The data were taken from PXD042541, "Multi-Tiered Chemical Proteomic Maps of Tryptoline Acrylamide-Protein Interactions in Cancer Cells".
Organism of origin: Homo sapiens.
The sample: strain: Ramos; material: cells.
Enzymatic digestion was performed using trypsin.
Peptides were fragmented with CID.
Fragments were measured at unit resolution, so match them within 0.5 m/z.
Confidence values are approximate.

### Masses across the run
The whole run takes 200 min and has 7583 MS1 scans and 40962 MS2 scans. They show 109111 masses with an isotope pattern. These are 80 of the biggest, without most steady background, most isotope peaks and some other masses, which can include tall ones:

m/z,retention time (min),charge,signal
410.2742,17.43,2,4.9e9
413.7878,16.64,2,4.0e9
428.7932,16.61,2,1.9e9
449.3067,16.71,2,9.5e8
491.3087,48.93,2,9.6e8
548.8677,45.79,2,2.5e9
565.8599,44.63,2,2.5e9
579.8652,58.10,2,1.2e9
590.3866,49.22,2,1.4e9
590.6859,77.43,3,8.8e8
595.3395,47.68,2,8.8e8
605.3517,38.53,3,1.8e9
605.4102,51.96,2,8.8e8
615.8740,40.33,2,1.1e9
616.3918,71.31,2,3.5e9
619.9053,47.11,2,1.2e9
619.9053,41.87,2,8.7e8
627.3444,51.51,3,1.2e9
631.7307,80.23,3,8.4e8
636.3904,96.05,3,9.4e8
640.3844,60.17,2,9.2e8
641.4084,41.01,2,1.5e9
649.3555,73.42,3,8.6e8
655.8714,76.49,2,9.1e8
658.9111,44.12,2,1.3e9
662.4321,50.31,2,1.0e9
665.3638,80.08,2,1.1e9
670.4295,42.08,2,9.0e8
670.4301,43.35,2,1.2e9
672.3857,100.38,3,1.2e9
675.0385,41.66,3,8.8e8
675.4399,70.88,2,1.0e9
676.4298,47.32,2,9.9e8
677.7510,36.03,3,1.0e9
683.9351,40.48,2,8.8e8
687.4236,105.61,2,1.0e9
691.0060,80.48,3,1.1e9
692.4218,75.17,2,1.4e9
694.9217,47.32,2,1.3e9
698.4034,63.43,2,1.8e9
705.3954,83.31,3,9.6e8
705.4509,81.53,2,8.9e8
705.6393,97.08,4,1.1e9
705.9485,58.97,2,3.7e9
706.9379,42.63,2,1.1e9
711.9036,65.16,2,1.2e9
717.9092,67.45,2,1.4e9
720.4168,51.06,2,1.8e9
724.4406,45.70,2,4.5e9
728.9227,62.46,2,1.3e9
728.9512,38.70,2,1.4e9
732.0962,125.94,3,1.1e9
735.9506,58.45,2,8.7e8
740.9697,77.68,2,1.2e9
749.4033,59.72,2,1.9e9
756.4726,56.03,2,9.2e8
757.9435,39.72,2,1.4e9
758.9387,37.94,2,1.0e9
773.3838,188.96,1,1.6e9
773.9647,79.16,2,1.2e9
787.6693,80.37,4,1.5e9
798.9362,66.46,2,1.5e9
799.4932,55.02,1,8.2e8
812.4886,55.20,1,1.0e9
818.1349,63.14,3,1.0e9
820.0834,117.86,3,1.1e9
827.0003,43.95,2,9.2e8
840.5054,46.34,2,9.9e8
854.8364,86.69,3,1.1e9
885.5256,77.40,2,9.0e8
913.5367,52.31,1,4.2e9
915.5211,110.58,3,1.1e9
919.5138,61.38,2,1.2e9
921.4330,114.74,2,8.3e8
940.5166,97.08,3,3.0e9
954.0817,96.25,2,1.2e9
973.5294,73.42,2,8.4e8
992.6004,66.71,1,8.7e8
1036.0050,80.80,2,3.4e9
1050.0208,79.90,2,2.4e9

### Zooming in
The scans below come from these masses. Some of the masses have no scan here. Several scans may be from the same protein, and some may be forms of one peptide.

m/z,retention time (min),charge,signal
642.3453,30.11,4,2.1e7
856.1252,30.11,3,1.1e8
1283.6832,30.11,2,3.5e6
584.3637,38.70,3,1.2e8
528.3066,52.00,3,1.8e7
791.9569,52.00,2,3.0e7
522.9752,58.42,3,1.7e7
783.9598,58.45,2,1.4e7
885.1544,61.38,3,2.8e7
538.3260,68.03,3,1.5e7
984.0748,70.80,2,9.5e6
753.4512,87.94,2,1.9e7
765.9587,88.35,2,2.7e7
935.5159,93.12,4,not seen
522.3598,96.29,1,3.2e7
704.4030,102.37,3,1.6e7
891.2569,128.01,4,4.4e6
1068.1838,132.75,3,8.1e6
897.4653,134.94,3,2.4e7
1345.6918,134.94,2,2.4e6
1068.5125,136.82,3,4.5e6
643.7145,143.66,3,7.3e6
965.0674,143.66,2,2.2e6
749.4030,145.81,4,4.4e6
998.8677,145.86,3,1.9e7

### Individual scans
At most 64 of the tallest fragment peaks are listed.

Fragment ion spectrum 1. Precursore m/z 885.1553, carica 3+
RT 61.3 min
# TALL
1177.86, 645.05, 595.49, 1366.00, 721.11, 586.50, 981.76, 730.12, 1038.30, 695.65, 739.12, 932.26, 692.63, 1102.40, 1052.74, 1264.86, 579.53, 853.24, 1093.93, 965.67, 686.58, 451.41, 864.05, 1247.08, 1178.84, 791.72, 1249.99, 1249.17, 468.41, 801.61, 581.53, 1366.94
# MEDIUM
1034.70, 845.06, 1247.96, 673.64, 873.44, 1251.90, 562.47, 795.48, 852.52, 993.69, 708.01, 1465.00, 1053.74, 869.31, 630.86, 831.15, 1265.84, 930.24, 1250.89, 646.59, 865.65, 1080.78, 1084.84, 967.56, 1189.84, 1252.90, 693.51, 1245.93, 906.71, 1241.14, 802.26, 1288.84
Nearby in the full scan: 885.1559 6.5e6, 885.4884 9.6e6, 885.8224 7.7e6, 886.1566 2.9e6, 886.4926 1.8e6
Peptide: [TMTpro]-YPTEGISHVTSPSSDVIQK[TMTpro]
Confidence: 99%
Source protein: Centrosomal protein of 85 kDa (CEP85, Q6P2H3)
Labelled peaks:
451.41: y1
468.41: b1
562.47: y2-NH3
579.53: y2
595.49: b8^2+
645.05: b9^2+
686.58: b10-H2O^2+
692.63: y3
693.51: y3 13C
695.65: b10^2+
739.12: b11^2+
791.72: y4
795.48: b4
801.61: y12^2+
831.15: b13^2+
845.06: y13^2+
852.52: b5
865.65: b14-H2O^2+
906.71: y5
930.24: y15^2+
932.26: b15^2+
965.67: b6
981.76: b16^2+
993.69: y6
1034.70: b7-H2O
1038.30: b17^2+
1052.74: b7
1053.74: b7 13C
1080.78: y7
1084.84: y18-H2O^2+
1093.93: y18^2+
1102.40: b18^2+
1177.86: y8
1178.84: y8 13C
1189.84: b8
1264.86: y9
1265.84: y9 13C
1288.84: b9
1366.00: y10
1366.94: y10 13C
1465.00: y11

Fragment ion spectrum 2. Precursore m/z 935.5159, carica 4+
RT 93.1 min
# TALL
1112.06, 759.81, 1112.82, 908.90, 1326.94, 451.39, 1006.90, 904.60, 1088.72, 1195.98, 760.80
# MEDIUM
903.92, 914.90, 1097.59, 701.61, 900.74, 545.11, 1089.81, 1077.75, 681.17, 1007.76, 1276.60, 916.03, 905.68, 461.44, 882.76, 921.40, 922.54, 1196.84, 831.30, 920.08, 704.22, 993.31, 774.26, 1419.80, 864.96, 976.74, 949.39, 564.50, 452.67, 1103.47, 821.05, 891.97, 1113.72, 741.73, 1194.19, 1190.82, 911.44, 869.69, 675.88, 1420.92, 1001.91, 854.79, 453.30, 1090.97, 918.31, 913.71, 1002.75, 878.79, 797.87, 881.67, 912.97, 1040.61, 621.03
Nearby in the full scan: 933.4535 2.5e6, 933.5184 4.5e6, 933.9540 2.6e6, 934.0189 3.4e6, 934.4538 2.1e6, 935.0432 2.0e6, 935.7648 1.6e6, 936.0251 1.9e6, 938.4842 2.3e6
Peptide: [TMTpro]-ALK[TMTpro]PPPGPETNGEDPLPAC[Carbamidomethyl]TPSPQDLK[TMTpro]
Confidence: 90%
Source protein: Tubulin epsilon and delta complex protein 2 (TEDC2, Q7L2K0)
Labelled peaks:
451.39: y1
461.44: a2 or b3^2+
545.11: y7^2+
564.50: y2
759.81: y11^2+
864.96: y13^2+
904.60: y5
905.68: y5 13C
912.97: y14-H2O^2+
949.39: b13^2+
1001.91: b4-NH3
1006.90: b14^2+
1088.72: y7
1089.81: y7 13C
1112.06: b16^2+
1195.98: b18^2+

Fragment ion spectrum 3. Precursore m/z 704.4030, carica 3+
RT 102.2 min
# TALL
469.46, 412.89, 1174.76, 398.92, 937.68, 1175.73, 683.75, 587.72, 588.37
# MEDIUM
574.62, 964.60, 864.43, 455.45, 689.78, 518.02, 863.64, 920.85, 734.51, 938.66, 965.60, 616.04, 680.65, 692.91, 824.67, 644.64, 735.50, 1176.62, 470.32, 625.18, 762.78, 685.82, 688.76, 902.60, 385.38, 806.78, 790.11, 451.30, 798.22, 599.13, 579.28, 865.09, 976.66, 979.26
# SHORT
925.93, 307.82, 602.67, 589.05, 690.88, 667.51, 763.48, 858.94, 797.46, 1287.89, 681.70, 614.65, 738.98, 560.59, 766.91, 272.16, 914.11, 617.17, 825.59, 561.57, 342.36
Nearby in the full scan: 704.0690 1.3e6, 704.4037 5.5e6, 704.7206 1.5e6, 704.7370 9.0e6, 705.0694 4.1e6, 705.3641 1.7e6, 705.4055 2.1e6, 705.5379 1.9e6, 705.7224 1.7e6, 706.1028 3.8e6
Peptide: [TMTpro]-QVSDM[Oxidation]GVIHPLYK[TMTpro]
Confidence: 95%
Source protein: Beta-sarcoglycan (SGCB, Q16585)
Labelled peaks:
307.82: y2^2+
412.89: y4^2+
451.30: y1
469.46: b6^2+
587.72: y7^2+
614.65: y2
616.04: y8^2+
644.64: b9^2+
689.78: y9^2+
692.91: b10^2+
734.51: b4
824.67: y4
825.59: y4 13C
863.64: b5-H2O
864.43: b5-NH3
1287.89: b9

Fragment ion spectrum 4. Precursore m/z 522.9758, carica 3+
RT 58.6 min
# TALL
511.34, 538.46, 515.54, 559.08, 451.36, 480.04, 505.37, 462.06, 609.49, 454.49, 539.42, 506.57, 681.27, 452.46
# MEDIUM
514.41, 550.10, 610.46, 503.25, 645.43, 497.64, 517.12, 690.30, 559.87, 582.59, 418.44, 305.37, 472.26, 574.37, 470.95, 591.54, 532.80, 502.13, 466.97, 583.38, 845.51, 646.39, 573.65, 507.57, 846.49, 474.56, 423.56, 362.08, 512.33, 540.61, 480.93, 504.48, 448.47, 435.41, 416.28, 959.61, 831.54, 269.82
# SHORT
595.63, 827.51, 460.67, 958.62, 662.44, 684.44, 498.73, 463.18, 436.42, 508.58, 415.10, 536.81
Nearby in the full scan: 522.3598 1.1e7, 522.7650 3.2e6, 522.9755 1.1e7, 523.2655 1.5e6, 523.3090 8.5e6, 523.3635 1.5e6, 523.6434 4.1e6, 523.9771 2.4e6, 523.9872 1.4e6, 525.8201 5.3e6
Peptide: STSQVAASLLASK[TMTpro]
Confidence: 99%
Source protein: CDKN2A-interacting protein (CDKN2AIP, Q9NXV6)
Labelled peaks:
305.37: y3^2+
418.44: y5^2+
451.36: y1
452.46: y1 13C
462.06: y6^2+
470.95: b10-H2O^2+
480.04: b10^2+
497.64: y7^2+
503.25: b5
515.54: b11^2+
517.12: precursor-H2O^3+
538.46: y2
539.42: y2 13C
550.10: b12-H2O^2+
559.08: b12^2+
574.37: b6
582.59: y9^2+
591.54: y3-H2O
609.49: y3
610.46: y3 13C
645.43: b7
690.30: y11^2+
827.51: b9-H2O
845.51: b9
958.62: b10

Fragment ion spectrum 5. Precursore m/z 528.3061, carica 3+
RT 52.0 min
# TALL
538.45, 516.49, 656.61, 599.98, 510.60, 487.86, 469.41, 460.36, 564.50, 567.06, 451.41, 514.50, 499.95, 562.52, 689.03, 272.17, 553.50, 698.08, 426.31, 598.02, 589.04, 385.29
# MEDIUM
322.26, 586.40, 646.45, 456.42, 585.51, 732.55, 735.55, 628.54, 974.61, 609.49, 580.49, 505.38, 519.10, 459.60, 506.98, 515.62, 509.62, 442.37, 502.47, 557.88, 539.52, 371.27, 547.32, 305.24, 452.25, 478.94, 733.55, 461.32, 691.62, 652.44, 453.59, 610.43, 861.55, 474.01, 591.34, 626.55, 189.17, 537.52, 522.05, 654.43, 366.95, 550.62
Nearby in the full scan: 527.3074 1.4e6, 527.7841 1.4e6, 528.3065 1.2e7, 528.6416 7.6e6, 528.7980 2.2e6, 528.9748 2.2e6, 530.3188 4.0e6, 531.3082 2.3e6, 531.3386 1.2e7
Peptide: STSLASVSQLASK[TMTpro]
Confidence: 99%
Source protein: CDKN2A-interacting protein (CDKN2AIP, Q9NXV6)
Labelled peaks:
189.17: b2
305.24: y3^2+
371.27: b4-H2O
442.37: b5-H2O
451.41: y1
452.25: y1 13C
460.36: b5
461.32: b5 13C
469.41: y6^2+
478.94: b10-H2O^2+
487.86: b10^2+
514.50: b11-H2O^2+
519.10: y7^2+
538.45: y2
539.52: y2 13C
547.32: b6
557.88: b12-H2O^2+
562.52: y8^2+
567.06: b12^2+
589.04: y9-H2O^2+
591.34: y3-H2O
598.02: y9^2+
609.49: y3
610.43: y3 13C
646.45: b7
654.43: y10^2+
698.08: y11^2+
861.55: b9
974.61: b10

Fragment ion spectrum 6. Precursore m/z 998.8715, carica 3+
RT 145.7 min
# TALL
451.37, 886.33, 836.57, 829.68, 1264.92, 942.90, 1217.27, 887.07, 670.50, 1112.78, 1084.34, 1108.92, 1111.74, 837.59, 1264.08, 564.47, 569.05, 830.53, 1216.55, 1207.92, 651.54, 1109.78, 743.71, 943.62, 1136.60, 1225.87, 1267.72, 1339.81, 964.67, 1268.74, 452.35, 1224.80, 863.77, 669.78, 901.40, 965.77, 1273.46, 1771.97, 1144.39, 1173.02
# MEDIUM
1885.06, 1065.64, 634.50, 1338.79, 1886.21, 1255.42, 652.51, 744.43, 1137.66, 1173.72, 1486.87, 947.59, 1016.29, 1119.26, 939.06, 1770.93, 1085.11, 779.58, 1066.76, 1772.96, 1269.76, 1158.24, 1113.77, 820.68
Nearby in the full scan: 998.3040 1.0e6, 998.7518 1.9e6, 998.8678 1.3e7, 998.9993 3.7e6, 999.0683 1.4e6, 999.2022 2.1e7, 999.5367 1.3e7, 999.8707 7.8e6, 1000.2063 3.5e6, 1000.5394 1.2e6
Peptide: [TMTpro]-SVDETTQAMAFDGIIFQGQSLK[TMTpro]
Confidence: 99%
Source protein: Splicing factor U2AF 65 kDa subunit (U2AF2, P26368)
Labelled peaks:
451.37: y1
452.35: y1 13C
564.47: y2
634.50: y3-NH3 or b9^2+
651.54: y3
652.51: y3 13C
743.71: b11^2+
779.58: y4
820.68: b13-H2O^2+ or y12-NH3^2+
829.68: b13^2+
836.57: y5
837.59: y5 13C
886.33: b14^2+
942.90: b15^2+
947.59: y6-NH3
964.67: y6
1016.29: b16^2+
1065.64: b7
1066.76: b7 13C
1108.92: b18^2+
1111.74: y7
1136.60: b8
1137.66: b8 13C
1173.02: b19^2+
1216.55: b20^2+
1224.80: y8
1267.72: b9
1268.74: b9 13C
1338.79: b10
1770.93: b14

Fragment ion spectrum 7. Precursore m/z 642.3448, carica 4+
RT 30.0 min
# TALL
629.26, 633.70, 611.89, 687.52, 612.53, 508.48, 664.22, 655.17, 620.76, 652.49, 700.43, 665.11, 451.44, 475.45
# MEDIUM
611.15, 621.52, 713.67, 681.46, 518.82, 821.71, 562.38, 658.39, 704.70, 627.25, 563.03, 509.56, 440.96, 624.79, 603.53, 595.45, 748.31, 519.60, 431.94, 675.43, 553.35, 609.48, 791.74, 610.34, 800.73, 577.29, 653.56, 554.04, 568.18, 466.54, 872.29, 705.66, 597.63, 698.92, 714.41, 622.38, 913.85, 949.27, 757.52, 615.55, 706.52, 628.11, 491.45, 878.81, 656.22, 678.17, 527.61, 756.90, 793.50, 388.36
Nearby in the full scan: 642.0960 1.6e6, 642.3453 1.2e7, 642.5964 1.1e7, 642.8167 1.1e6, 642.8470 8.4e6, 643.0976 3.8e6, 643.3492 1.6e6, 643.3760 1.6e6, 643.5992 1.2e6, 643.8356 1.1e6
Peptide: [TMTpro]-SVSSQSSSSVSSQVTTAGSGK[TMTpro]
Confidence: 99%
Source protein: CDKN2A-interacting protein (CDKN2AIP, Q9NXV6)
Labelled peaks:
451.44: y1
508.48: y2
509.56: y2 13C
595.45: y3
620.76: y10^2+ or b10^2+
652.49: y4
653.56: y4 13C
664.22: y11^2+ or b11^2+
713.67: y12^2+
793.50: b5
800.73: y14^2+
821.71: b14^2+

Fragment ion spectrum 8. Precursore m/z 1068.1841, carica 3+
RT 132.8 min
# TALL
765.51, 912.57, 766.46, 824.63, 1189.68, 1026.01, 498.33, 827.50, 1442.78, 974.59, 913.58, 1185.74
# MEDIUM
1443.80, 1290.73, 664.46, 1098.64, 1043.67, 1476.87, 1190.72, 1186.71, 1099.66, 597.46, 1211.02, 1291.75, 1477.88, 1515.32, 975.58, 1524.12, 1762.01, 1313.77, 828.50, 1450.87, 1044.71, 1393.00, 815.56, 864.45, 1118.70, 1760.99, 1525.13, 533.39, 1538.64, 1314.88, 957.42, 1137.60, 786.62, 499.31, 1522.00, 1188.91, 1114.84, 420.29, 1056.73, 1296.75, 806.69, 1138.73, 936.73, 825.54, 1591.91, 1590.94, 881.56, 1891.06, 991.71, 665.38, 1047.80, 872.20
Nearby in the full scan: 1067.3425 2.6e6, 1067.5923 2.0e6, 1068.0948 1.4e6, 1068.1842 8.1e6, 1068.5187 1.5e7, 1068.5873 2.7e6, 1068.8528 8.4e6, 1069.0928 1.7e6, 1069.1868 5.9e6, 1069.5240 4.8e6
Peptide: [TMTpro]-DLMYFSGATGENGIEQSWFPAVGHER
Confidence: 99%
Source protein: Centrosomal protein of 85 kDa (CEP85, Q6P2H3)
Labelled peaks:
420.29: b1
498.33: y4
499.31: y4 13C
533.39: b2
597.46: y5
664.46: b3
665.38: b3 13C
765.51: y7
766.46: y7 13C
815.56: b13-H2O^2+
824.63: b13^2+
827.50: b4
828.50: b4 13C
872.20: b14-H2O^2+
912.57: y8
913.58: y8 13C
936.73: b15-H2O^2+
974.59: b5
975.58: b5 13C
1098.64: y9
1099.66: y9 13C
1118.70: b7
1185.74: y10
1186.71: y10 13C
1188.91: y22^2+
1189.68: b8
1190.72: b8 13C
1290.73: b9
1291.75: b9 13C
1296.75: y11-NH3
1313.77: y11
1314.88: y11 13C
1442.78: y12
1443.80: y12 13C
1476.87: b11
1477.88: b11 13C
1590.94: b12
1591.91: b12 13C
1760.99: b14
1762.01: b14 13C

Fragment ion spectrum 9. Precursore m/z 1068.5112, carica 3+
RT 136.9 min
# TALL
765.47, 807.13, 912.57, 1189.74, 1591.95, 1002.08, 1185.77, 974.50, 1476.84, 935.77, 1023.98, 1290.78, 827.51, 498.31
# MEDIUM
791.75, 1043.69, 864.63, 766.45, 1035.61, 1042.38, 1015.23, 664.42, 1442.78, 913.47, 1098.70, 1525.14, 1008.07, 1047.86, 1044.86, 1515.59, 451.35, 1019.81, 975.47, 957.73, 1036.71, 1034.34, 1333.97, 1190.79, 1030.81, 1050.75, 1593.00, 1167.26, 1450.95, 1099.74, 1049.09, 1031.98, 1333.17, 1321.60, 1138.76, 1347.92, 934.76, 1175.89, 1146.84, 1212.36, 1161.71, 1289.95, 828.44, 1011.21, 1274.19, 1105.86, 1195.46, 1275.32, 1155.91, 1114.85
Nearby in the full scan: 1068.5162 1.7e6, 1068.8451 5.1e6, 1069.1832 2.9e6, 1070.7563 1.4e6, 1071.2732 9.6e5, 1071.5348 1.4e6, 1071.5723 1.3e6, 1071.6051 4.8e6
Against scan 8, this peptide measures about 0.98 Da heavier. The peaks in common include scan 8's b9, b11, y4, y7, y8, y9, y10 and y12.
Peptide: [TMTpro]-DLMYFSGATGEN[Deamidated]GIEQSWFPAVGHER
Confidence: 95%
Source protein: Centrosomal protein of 85 kDa (CEP85, Q6P2H3)
Labelled peaks:
498.31: y4
664.42: b3
765.47: y7
766.45: y7 13C
807.13: y14^2+
827.51: b4
828.44: b4 13C
864.63: y15^2+
912.57: y8
913.47: y8 13C
957.73: y17^2+
974.50: b5
975.47: b5 13C
1008.07: y18^2+
1043.69: y19^2+ or b6-H2O
1098.70: y9
1099.74: y9 13C
1146.84: b18^2+
1161.71: a8
1185.77: y10
1290.78: b9
1442.78: y12
1450.95: b24^2+
1476.84: b11
1515.59: b25^2+
1591.95: b12
1593.00: b12 13C

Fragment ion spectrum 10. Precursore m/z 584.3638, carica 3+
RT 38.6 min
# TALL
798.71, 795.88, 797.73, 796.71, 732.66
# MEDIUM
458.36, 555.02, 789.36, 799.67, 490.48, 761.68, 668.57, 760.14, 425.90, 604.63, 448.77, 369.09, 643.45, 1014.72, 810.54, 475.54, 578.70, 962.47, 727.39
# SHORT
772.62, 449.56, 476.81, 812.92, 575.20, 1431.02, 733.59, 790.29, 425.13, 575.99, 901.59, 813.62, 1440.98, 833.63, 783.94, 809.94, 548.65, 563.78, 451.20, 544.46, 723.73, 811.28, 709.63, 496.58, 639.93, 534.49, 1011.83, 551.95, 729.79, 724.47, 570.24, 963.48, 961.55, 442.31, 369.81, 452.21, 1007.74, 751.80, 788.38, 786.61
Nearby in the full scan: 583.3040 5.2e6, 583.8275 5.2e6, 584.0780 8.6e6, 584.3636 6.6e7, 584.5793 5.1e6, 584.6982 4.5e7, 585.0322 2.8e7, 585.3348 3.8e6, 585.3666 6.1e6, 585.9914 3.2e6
Peptide: [TMTpro]-K[TMTpro]LEEVQQLR
Confidence: 99%
Source protein: Centrosomal protein of 85 kDa (CEP85, Q6P2H3)
Labelled peaks:
425.90: b2^2+
490.48: b3^2+
544.46: y4
555.02: b4^2+
604.63: b5^2+
643.45: y5
668.57: b6^2+
709.63: a1
732.66: b7^2+
772.62: y6
789.36: b8^2+
901.59: y7
1014.72: y8

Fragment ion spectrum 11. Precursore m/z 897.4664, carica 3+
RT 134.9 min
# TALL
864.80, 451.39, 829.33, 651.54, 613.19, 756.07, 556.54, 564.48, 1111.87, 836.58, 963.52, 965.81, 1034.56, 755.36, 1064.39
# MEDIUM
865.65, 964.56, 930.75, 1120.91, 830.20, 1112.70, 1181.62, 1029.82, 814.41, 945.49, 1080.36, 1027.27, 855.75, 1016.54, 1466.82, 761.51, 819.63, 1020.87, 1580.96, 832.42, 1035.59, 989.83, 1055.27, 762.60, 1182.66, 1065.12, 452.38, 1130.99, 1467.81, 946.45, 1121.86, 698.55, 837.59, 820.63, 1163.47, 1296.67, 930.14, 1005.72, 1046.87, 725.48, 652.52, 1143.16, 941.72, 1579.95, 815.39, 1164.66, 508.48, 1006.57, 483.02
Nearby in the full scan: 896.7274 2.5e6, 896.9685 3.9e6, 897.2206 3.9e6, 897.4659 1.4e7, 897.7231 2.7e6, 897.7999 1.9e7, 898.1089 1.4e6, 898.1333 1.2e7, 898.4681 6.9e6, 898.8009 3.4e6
Compared with scan 6, the neutral mass is about 304.22 Da lighter. Recurring here: that scan's y1, y2, y3 and y5. Moved by the same mass: that scan's b7 to 761.51, b8 to 832.42, b9 to 963.52, b10 to 1034.56, b14 to 1466.82.
Peptide: SVDETTQAMAFDGIIFQGQSLK[TMTpro]
Confidence: 99%
Source protein: Splicing factor U2AF 65 kDa subunit (U2AF2, P26368)
Labelled peaks:
451.39: y1
452.38: y1 13C
483.02: y6^2+
556.54: y7^2+
564.48: y2
613.19: y8^2+
651.54: y3
652.52: y3 13C
761.51: b7
814.41: b8-H2O
815.39: b8-H2O 13C
819.63: y5-NH3
829.33: y12^2+
832.42: b8
836.58: y5
837.59: y5 13C
864.80: y13^2+
930.14: y14^2+
945.49: b9-H2O
963.52: b9
964.56: b9 13C
965.81: y15^2+
1016.54: b10-H2O
1020.87: b19^2+ or y16-H2O^2+
1029.82: y16^2+
1034.56: b10
1035.59: b10 13C
1055.27: b20-H2O^2+
1064.39: b20^2+
1080.36: y17^2+
1111.87: y7 or b21-H2O^2+
1120.91: b21^2+
1130.99: y18^2+
1181.62: b11
1182.66: b11 13C
1296.67: b12
1466.82: b14
1467.81: b14 13C
1579.95: b15

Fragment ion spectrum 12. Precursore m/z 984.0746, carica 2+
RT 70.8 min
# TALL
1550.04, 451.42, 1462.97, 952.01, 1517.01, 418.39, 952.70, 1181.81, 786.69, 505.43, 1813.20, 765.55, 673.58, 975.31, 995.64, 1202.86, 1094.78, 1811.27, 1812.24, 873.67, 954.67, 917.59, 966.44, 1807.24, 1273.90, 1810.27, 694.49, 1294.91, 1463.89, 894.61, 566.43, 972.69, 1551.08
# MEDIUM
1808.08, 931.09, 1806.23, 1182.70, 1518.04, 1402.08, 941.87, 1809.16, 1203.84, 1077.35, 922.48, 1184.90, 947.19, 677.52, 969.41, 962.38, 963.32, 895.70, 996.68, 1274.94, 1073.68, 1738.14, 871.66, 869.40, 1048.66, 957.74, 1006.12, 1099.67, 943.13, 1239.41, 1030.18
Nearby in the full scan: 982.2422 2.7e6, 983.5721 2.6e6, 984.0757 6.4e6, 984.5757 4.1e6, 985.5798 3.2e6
Peptide: [TMTpro]-ISPALSVTEAQDK[TMTpro]
Confidence: 99%
Source protein: Sorting nexin-19 (SNX19, Q92543)
Labelled peaks:
418.39: b1
451.42: y1
505.43: b2
566.43: y2
673.58: b4
677.52: y3-NH3
694.49: y3
765.55: y4
786.69: b5
873.67: b6
894.61: y5
895.70: y5 13C
972.69: b7
975.31: precursor-H2O^2+
995.64: y6
996.68: y6 13C
1073.68: b8
1094.78: y7
1181.81: y8
1182.70: y8 13C
1184.90: b9-H2O
1202.86: b9
1203.84: b9 13C
1273.90: b10
1274.94: b10 13C
1294.91: y9
1402.08: b11
1462.97: y11
1463.89: y11 13C
1517.01: b12
1518.04: b12 13C
1550.04: y12
1551.08: y12 13C

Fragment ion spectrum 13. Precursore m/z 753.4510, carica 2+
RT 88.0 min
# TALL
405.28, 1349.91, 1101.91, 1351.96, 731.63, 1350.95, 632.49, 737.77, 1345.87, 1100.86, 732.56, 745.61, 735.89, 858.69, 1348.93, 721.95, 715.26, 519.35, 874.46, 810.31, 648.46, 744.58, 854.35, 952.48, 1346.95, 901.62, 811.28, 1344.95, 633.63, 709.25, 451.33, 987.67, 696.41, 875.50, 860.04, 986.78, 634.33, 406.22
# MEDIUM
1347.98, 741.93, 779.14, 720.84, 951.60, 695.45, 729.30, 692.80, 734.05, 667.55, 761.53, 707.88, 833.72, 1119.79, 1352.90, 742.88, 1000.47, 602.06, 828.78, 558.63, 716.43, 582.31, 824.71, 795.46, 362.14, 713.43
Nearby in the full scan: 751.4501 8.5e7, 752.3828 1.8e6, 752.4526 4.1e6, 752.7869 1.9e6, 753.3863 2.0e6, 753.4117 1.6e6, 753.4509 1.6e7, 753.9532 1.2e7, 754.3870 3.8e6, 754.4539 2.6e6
Peptide: [TMTpro]-TLLLLQDTER
Confidence: 99%
Source protein: Glutamate-rich protein 1 (ERICH1, Q86X53)
Labelled peaks:
405.28: y3
519.35: b2
632.49: b3
633.63: b3 13C
648.46: y5
744.58: precursor-H2O^2+
745.61: b4
761.53: y6
858.69: b5
874.46: y7
875.50: y7 13C
986.78: b6
987.67: y8
1100.86: y9
1101.91: b7

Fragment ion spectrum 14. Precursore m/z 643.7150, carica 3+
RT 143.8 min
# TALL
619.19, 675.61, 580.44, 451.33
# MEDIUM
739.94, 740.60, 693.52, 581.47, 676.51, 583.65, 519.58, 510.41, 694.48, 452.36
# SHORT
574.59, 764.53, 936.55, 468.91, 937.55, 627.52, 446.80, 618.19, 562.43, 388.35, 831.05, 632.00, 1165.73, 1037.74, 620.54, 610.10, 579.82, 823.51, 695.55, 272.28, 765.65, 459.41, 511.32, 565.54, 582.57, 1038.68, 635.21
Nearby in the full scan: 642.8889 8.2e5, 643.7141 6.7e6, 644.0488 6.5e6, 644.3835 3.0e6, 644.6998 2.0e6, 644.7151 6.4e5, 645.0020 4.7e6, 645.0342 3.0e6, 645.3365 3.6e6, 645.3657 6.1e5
Peptide: [TMTpro]-ELEFLTQALEK[TMTpro]
Confidence: 99%
Source protein: Tubulin epsilon and delta complex protein 2 (TEDC2, Q7L2K0)
Labelled peaks:
446.80: y5^2+
451.33: y1
452.36: y1 13C
468.91: b5^2+
510.41: b6-H2O^2+
562.43: y2-H2O
574.59: b7-H2O^2+
580.44: y2
581.47: y2 13C
583.65: b7^2+
619.19: b8^2+
627.52: y8^2+
675.61: b9^2+
693.52: y3
694.48: y3 13C
764.53: y4
765.65: y4 13C
823.51: b4
936.55: b5
937.55: b5 13C
1037.74: b6
1038.68: b6 13C
1165.73: b7

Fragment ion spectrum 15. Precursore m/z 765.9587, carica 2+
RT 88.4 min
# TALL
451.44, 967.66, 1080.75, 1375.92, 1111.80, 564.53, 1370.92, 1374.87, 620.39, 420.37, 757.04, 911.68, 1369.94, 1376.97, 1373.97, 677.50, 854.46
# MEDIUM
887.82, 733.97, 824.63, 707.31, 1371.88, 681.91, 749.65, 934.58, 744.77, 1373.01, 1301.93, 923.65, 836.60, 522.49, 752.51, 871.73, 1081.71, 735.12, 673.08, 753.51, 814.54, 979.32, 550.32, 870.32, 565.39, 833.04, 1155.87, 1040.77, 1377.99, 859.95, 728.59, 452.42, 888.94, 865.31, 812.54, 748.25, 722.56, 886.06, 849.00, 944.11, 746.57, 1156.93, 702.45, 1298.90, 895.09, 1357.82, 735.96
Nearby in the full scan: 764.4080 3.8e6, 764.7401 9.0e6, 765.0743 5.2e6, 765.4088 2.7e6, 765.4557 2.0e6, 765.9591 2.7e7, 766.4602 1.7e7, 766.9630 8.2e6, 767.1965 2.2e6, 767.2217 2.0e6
Peptide: [TMTpro]-DAESFLLK[TMTpro]
Confidence: 99%
Source protein: M-phase inducer phosphatase 2 (CDC25B, P30305)
Labelled peaks:
420.37: b1
451.44: y1
452.42: y1 13C
564.53: y2
565.39: y2 13C
620.39: b3
677.50: y3
707.31: b4
757.04: precursor-H2O^2+
824.63: y4
836.60: b5-H2O
854.46: b5
911.68: y5
967.66: b6
1040.77: y6
1080.75: b7
1081.71: b7 13C
1111.80: y7

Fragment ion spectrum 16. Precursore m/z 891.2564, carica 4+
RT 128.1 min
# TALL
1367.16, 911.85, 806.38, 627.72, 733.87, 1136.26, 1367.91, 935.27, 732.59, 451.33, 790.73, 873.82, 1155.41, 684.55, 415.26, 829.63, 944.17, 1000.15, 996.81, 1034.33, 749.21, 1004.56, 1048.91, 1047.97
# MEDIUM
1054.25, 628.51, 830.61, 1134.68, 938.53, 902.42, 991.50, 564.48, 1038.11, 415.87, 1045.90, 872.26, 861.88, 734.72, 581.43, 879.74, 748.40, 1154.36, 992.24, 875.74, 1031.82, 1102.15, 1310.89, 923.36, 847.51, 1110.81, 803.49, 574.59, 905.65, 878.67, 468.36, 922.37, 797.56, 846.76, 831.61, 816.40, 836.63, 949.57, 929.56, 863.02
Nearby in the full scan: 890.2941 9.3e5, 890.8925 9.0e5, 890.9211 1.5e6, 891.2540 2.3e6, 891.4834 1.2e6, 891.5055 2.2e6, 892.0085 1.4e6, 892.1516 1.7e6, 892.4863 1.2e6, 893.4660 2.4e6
Peptide: [TMTpro]-YRGSEIEDLVLLDEESRPVNLPPALK[TMTpro] at M+1
Confidence: 99%
Source protein: CDKN2A-interacting protein (CDKN2AIP, Q9NXV6)
Labelled peaks:
451.33: y1
468.36: b1
564.48: y2
684.55: b9^2+
732.59: y4
733.87: b10^2+
790.73: b11^2+
829.63: y5
873.82: b20^3+
911.85: b21^3+
935.27: y14^2+
944.17: b22^3+
991.50: y15^2+
1000.15: b24^3+
1154.36: y18^2+
1155.41: b17^2+
1367.16: b21^2+

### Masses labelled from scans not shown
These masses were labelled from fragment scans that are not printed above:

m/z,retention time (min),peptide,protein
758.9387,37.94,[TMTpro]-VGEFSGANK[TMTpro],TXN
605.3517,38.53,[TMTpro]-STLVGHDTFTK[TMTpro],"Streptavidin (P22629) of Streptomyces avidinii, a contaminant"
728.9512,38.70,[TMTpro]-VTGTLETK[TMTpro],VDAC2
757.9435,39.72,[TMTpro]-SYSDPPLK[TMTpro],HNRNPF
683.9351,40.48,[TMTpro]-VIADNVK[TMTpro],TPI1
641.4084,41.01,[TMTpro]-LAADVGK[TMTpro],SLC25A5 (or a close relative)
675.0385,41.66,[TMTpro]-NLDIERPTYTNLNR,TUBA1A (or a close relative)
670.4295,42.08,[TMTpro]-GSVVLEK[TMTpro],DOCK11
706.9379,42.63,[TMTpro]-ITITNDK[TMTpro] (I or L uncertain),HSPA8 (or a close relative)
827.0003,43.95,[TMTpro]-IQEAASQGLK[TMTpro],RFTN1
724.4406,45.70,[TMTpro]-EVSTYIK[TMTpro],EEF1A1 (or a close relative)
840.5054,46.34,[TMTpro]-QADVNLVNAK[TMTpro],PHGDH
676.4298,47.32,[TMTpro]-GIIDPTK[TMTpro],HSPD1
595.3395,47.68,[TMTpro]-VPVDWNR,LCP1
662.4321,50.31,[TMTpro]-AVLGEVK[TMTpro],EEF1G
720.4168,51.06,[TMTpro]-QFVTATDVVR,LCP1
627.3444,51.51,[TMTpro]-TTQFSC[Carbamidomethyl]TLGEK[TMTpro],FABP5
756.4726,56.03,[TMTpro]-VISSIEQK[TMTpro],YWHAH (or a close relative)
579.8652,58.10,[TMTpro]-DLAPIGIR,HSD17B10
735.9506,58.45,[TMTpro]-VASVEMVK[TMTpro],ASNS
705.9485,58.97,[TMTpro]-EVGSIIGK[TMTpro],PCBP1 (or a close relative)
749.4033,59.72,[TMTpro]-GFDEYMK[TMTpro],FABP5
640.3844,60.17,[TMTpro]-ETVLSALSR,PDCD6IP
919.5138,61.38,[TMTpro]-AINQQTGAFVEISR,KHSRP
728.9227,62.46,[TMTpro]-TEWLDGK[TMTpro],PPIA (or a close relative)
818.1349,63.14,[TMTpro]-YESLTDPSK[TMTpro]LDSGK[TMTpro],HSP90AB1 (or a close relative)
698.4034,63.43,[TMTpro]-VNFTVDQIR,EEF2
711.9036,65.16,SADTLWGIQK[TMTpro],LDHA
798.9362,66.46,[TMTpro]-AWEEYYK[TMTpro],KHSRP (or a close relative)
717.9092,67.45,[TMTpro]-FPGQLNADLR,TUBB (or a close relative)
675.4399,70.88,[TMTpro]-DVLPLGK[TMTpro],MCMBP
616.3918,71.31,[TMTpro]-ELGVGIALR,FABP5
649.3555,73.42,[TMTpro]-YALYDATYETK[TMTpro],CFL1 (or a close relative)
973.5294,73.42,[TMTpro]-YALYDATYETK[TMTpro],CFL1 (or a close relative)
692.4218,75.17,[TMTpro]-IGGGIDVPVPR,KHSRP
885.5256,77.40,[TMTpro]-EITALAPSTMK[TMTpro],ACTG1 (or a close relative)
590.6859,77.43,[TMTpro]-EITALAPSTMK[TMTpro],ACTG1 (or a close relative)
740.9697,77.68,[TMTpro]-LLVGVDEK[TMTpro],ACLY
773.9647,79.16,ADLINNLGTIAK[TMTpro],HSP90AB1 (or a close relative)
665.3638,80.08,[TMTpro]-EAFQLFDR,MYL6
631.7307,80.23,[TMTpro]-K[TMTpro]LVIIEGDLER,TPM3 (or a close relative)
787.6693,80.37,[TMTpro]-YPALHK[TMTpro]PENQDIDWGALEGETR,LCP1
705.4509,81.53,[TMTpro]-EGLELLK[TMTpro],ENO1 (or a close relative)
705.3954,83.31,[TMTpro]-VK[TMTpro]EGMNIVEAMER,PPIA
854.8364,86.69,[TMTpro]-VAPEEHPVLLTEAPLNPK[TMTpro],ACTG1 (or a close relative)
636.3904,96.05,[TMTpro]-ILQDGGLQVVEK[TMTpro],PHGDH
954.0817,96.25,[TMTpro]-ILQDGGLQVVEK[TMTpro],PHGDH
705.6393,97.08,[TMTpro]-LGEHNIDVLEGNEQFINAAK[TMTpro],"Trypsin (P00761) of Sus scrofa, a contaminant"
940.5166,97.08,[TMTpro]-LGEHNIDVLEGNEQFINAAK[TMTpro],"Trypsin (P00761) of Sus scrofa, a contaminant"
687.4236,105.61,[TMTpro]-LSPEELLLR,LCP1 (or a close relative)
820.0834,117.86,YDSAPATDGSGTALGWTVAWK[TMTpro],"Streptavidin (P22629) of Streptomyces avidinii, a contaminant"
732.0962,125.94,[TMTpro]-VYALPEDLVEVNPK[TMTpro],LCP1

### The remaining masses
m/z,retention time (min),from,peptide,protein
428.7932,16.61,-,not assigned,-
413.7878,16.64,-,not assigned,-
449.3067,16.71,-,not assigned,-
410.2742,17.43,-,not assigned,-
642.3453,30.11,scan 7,[TMTpro]-SVSSQSSSSVSSQVTTAGSGK[TMTpro],CDKN2AIP
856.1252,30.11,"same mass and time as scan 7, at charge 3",[TMTpro]-SVSSQSSSSVSSQVTTAGSGK[TMTpro],CDKN2AIP
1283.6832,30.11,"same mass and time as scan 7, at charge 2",[TMTpro]-SVSSQSSSSVSSQVTTAGSGK[TMTpro],CDKN2AIP
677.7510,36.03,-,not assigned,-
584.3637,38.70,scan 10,[TMTpro]-K[TMTpro]LEEVQQLR,CEP85
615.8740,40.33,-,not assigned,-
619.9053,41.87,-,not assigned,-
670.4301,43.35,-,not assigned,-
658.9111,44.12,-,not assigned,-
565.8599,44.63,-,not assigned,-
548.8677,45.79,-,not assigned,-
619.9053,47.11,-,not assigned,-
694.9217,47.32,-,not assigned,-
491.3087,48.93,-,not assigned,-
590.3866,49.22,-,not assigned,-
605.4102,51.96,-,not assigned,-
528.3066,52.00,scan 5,STSLASVSQLASK[TMTpro],CDKN2AIP
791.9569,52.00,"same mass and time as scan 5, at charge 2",STSLASVSQLASK[TMTpro],CDKN2AIP
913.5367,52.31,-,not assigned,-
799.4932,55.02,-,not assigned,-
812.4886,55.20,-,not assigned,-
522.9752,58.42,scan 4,STSQVAASLLASK[TMTpro],CDKN2AIP
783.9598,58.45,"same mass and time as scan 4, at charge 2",STSQVAASLLASK[TMTpro],CDKN2AIP
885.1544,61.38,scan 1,[TMTpro]-YPTEGISHVTSPSSDVIQK[TMTpro],CEP85
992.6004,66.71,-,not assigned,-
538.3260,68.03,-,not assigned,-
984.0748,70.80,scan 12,[TMTpro]-ISPALSVTEAQDK[TMTpro],SNX19
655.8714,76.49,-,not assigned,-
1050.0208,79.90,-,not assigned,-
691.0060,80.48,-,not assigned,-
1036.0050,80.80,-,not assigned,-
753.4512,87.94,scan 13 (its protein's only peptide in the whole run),[TMTpro]-TLLLLQDTER,ERICH1 (rests on one peptide)
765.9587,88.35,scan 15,[TMTpro]-DAESFLLK[TMTpro],CDC25B
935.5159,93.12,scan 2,[TMTpro]-ALK[TMTpro]PPPGPETNGEDPLPAC[Carbamidomethyl]TPSPQDLK[TMTpro],TEDC2
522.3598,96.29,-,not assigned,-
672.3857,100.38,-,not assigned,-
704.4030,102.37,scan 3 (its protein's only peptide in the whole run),[TMTpro]-QVSDM[Oxidation]GVIHPLYK[TMTpro],SGCB (rests on one peptide)
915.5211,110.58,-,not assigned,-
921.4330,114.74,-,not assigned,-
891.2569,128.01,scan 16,[TMTpro]-YRGSEIEDLVLLDEESRPVNLPPALK[TMTpro] at M+1,CDKN2AIP
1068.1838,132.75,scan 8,[TMTpro]-DLMYFSGATGENGIEQSWFPAVGHER,CEP85
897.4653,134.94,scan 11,SVDETTQAMAFDGIIFQGQSLK[TMTpro],U2AF2
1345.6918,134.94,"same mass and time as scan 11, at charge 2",SVDETTQAMAFDGIIFQGQSLK[TMTpro],U2AF2
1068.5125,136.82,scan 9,[TMTpro]-DLMYFSGATGEN[Deamidated]GIEQSWFPAVGHER,CEP85
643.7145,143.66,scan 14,[TMTpro]-ELEFLTQALEK[TMTpro],TEDC2
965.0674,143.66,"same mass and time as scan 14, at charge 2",[TMTpro]-ELEFLTQALEK[TMTpro],TEDC2
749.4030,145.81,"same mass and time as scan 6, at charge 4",[TMTpro]-SVDETTQAMAFDGIIFQGQSLK[TMTpro],U2AF2
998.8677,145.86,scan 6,[TMTpro]-SVDETTQAMAFDGIIFQGQSLK[TMTpro],U2AF2
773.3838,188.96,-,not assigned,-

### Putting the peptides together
- Scans 1, 8, 9 and 10: 3 peptides of Centrosomal protein of 85 kDa (CEP85, Q6P2H3). These scans cover residues 7-25, 147-172 and 729-737 of its 762 residues.
- Scans 2 and 14: 2 peptides of Tubulin epsilon and delta complex protein 2 (TEDC2, Q7L2K0). These scans cover residues 49-86 of its 433 residues.
- Scans 4, 5, 7 and 16: 4 peptides of CDKN2A-interacting protein (CDKN2AIP, Q9NXV6). These scans cover residues 209-229, 362-374, 387-399 and 549-574 of its 580 residues.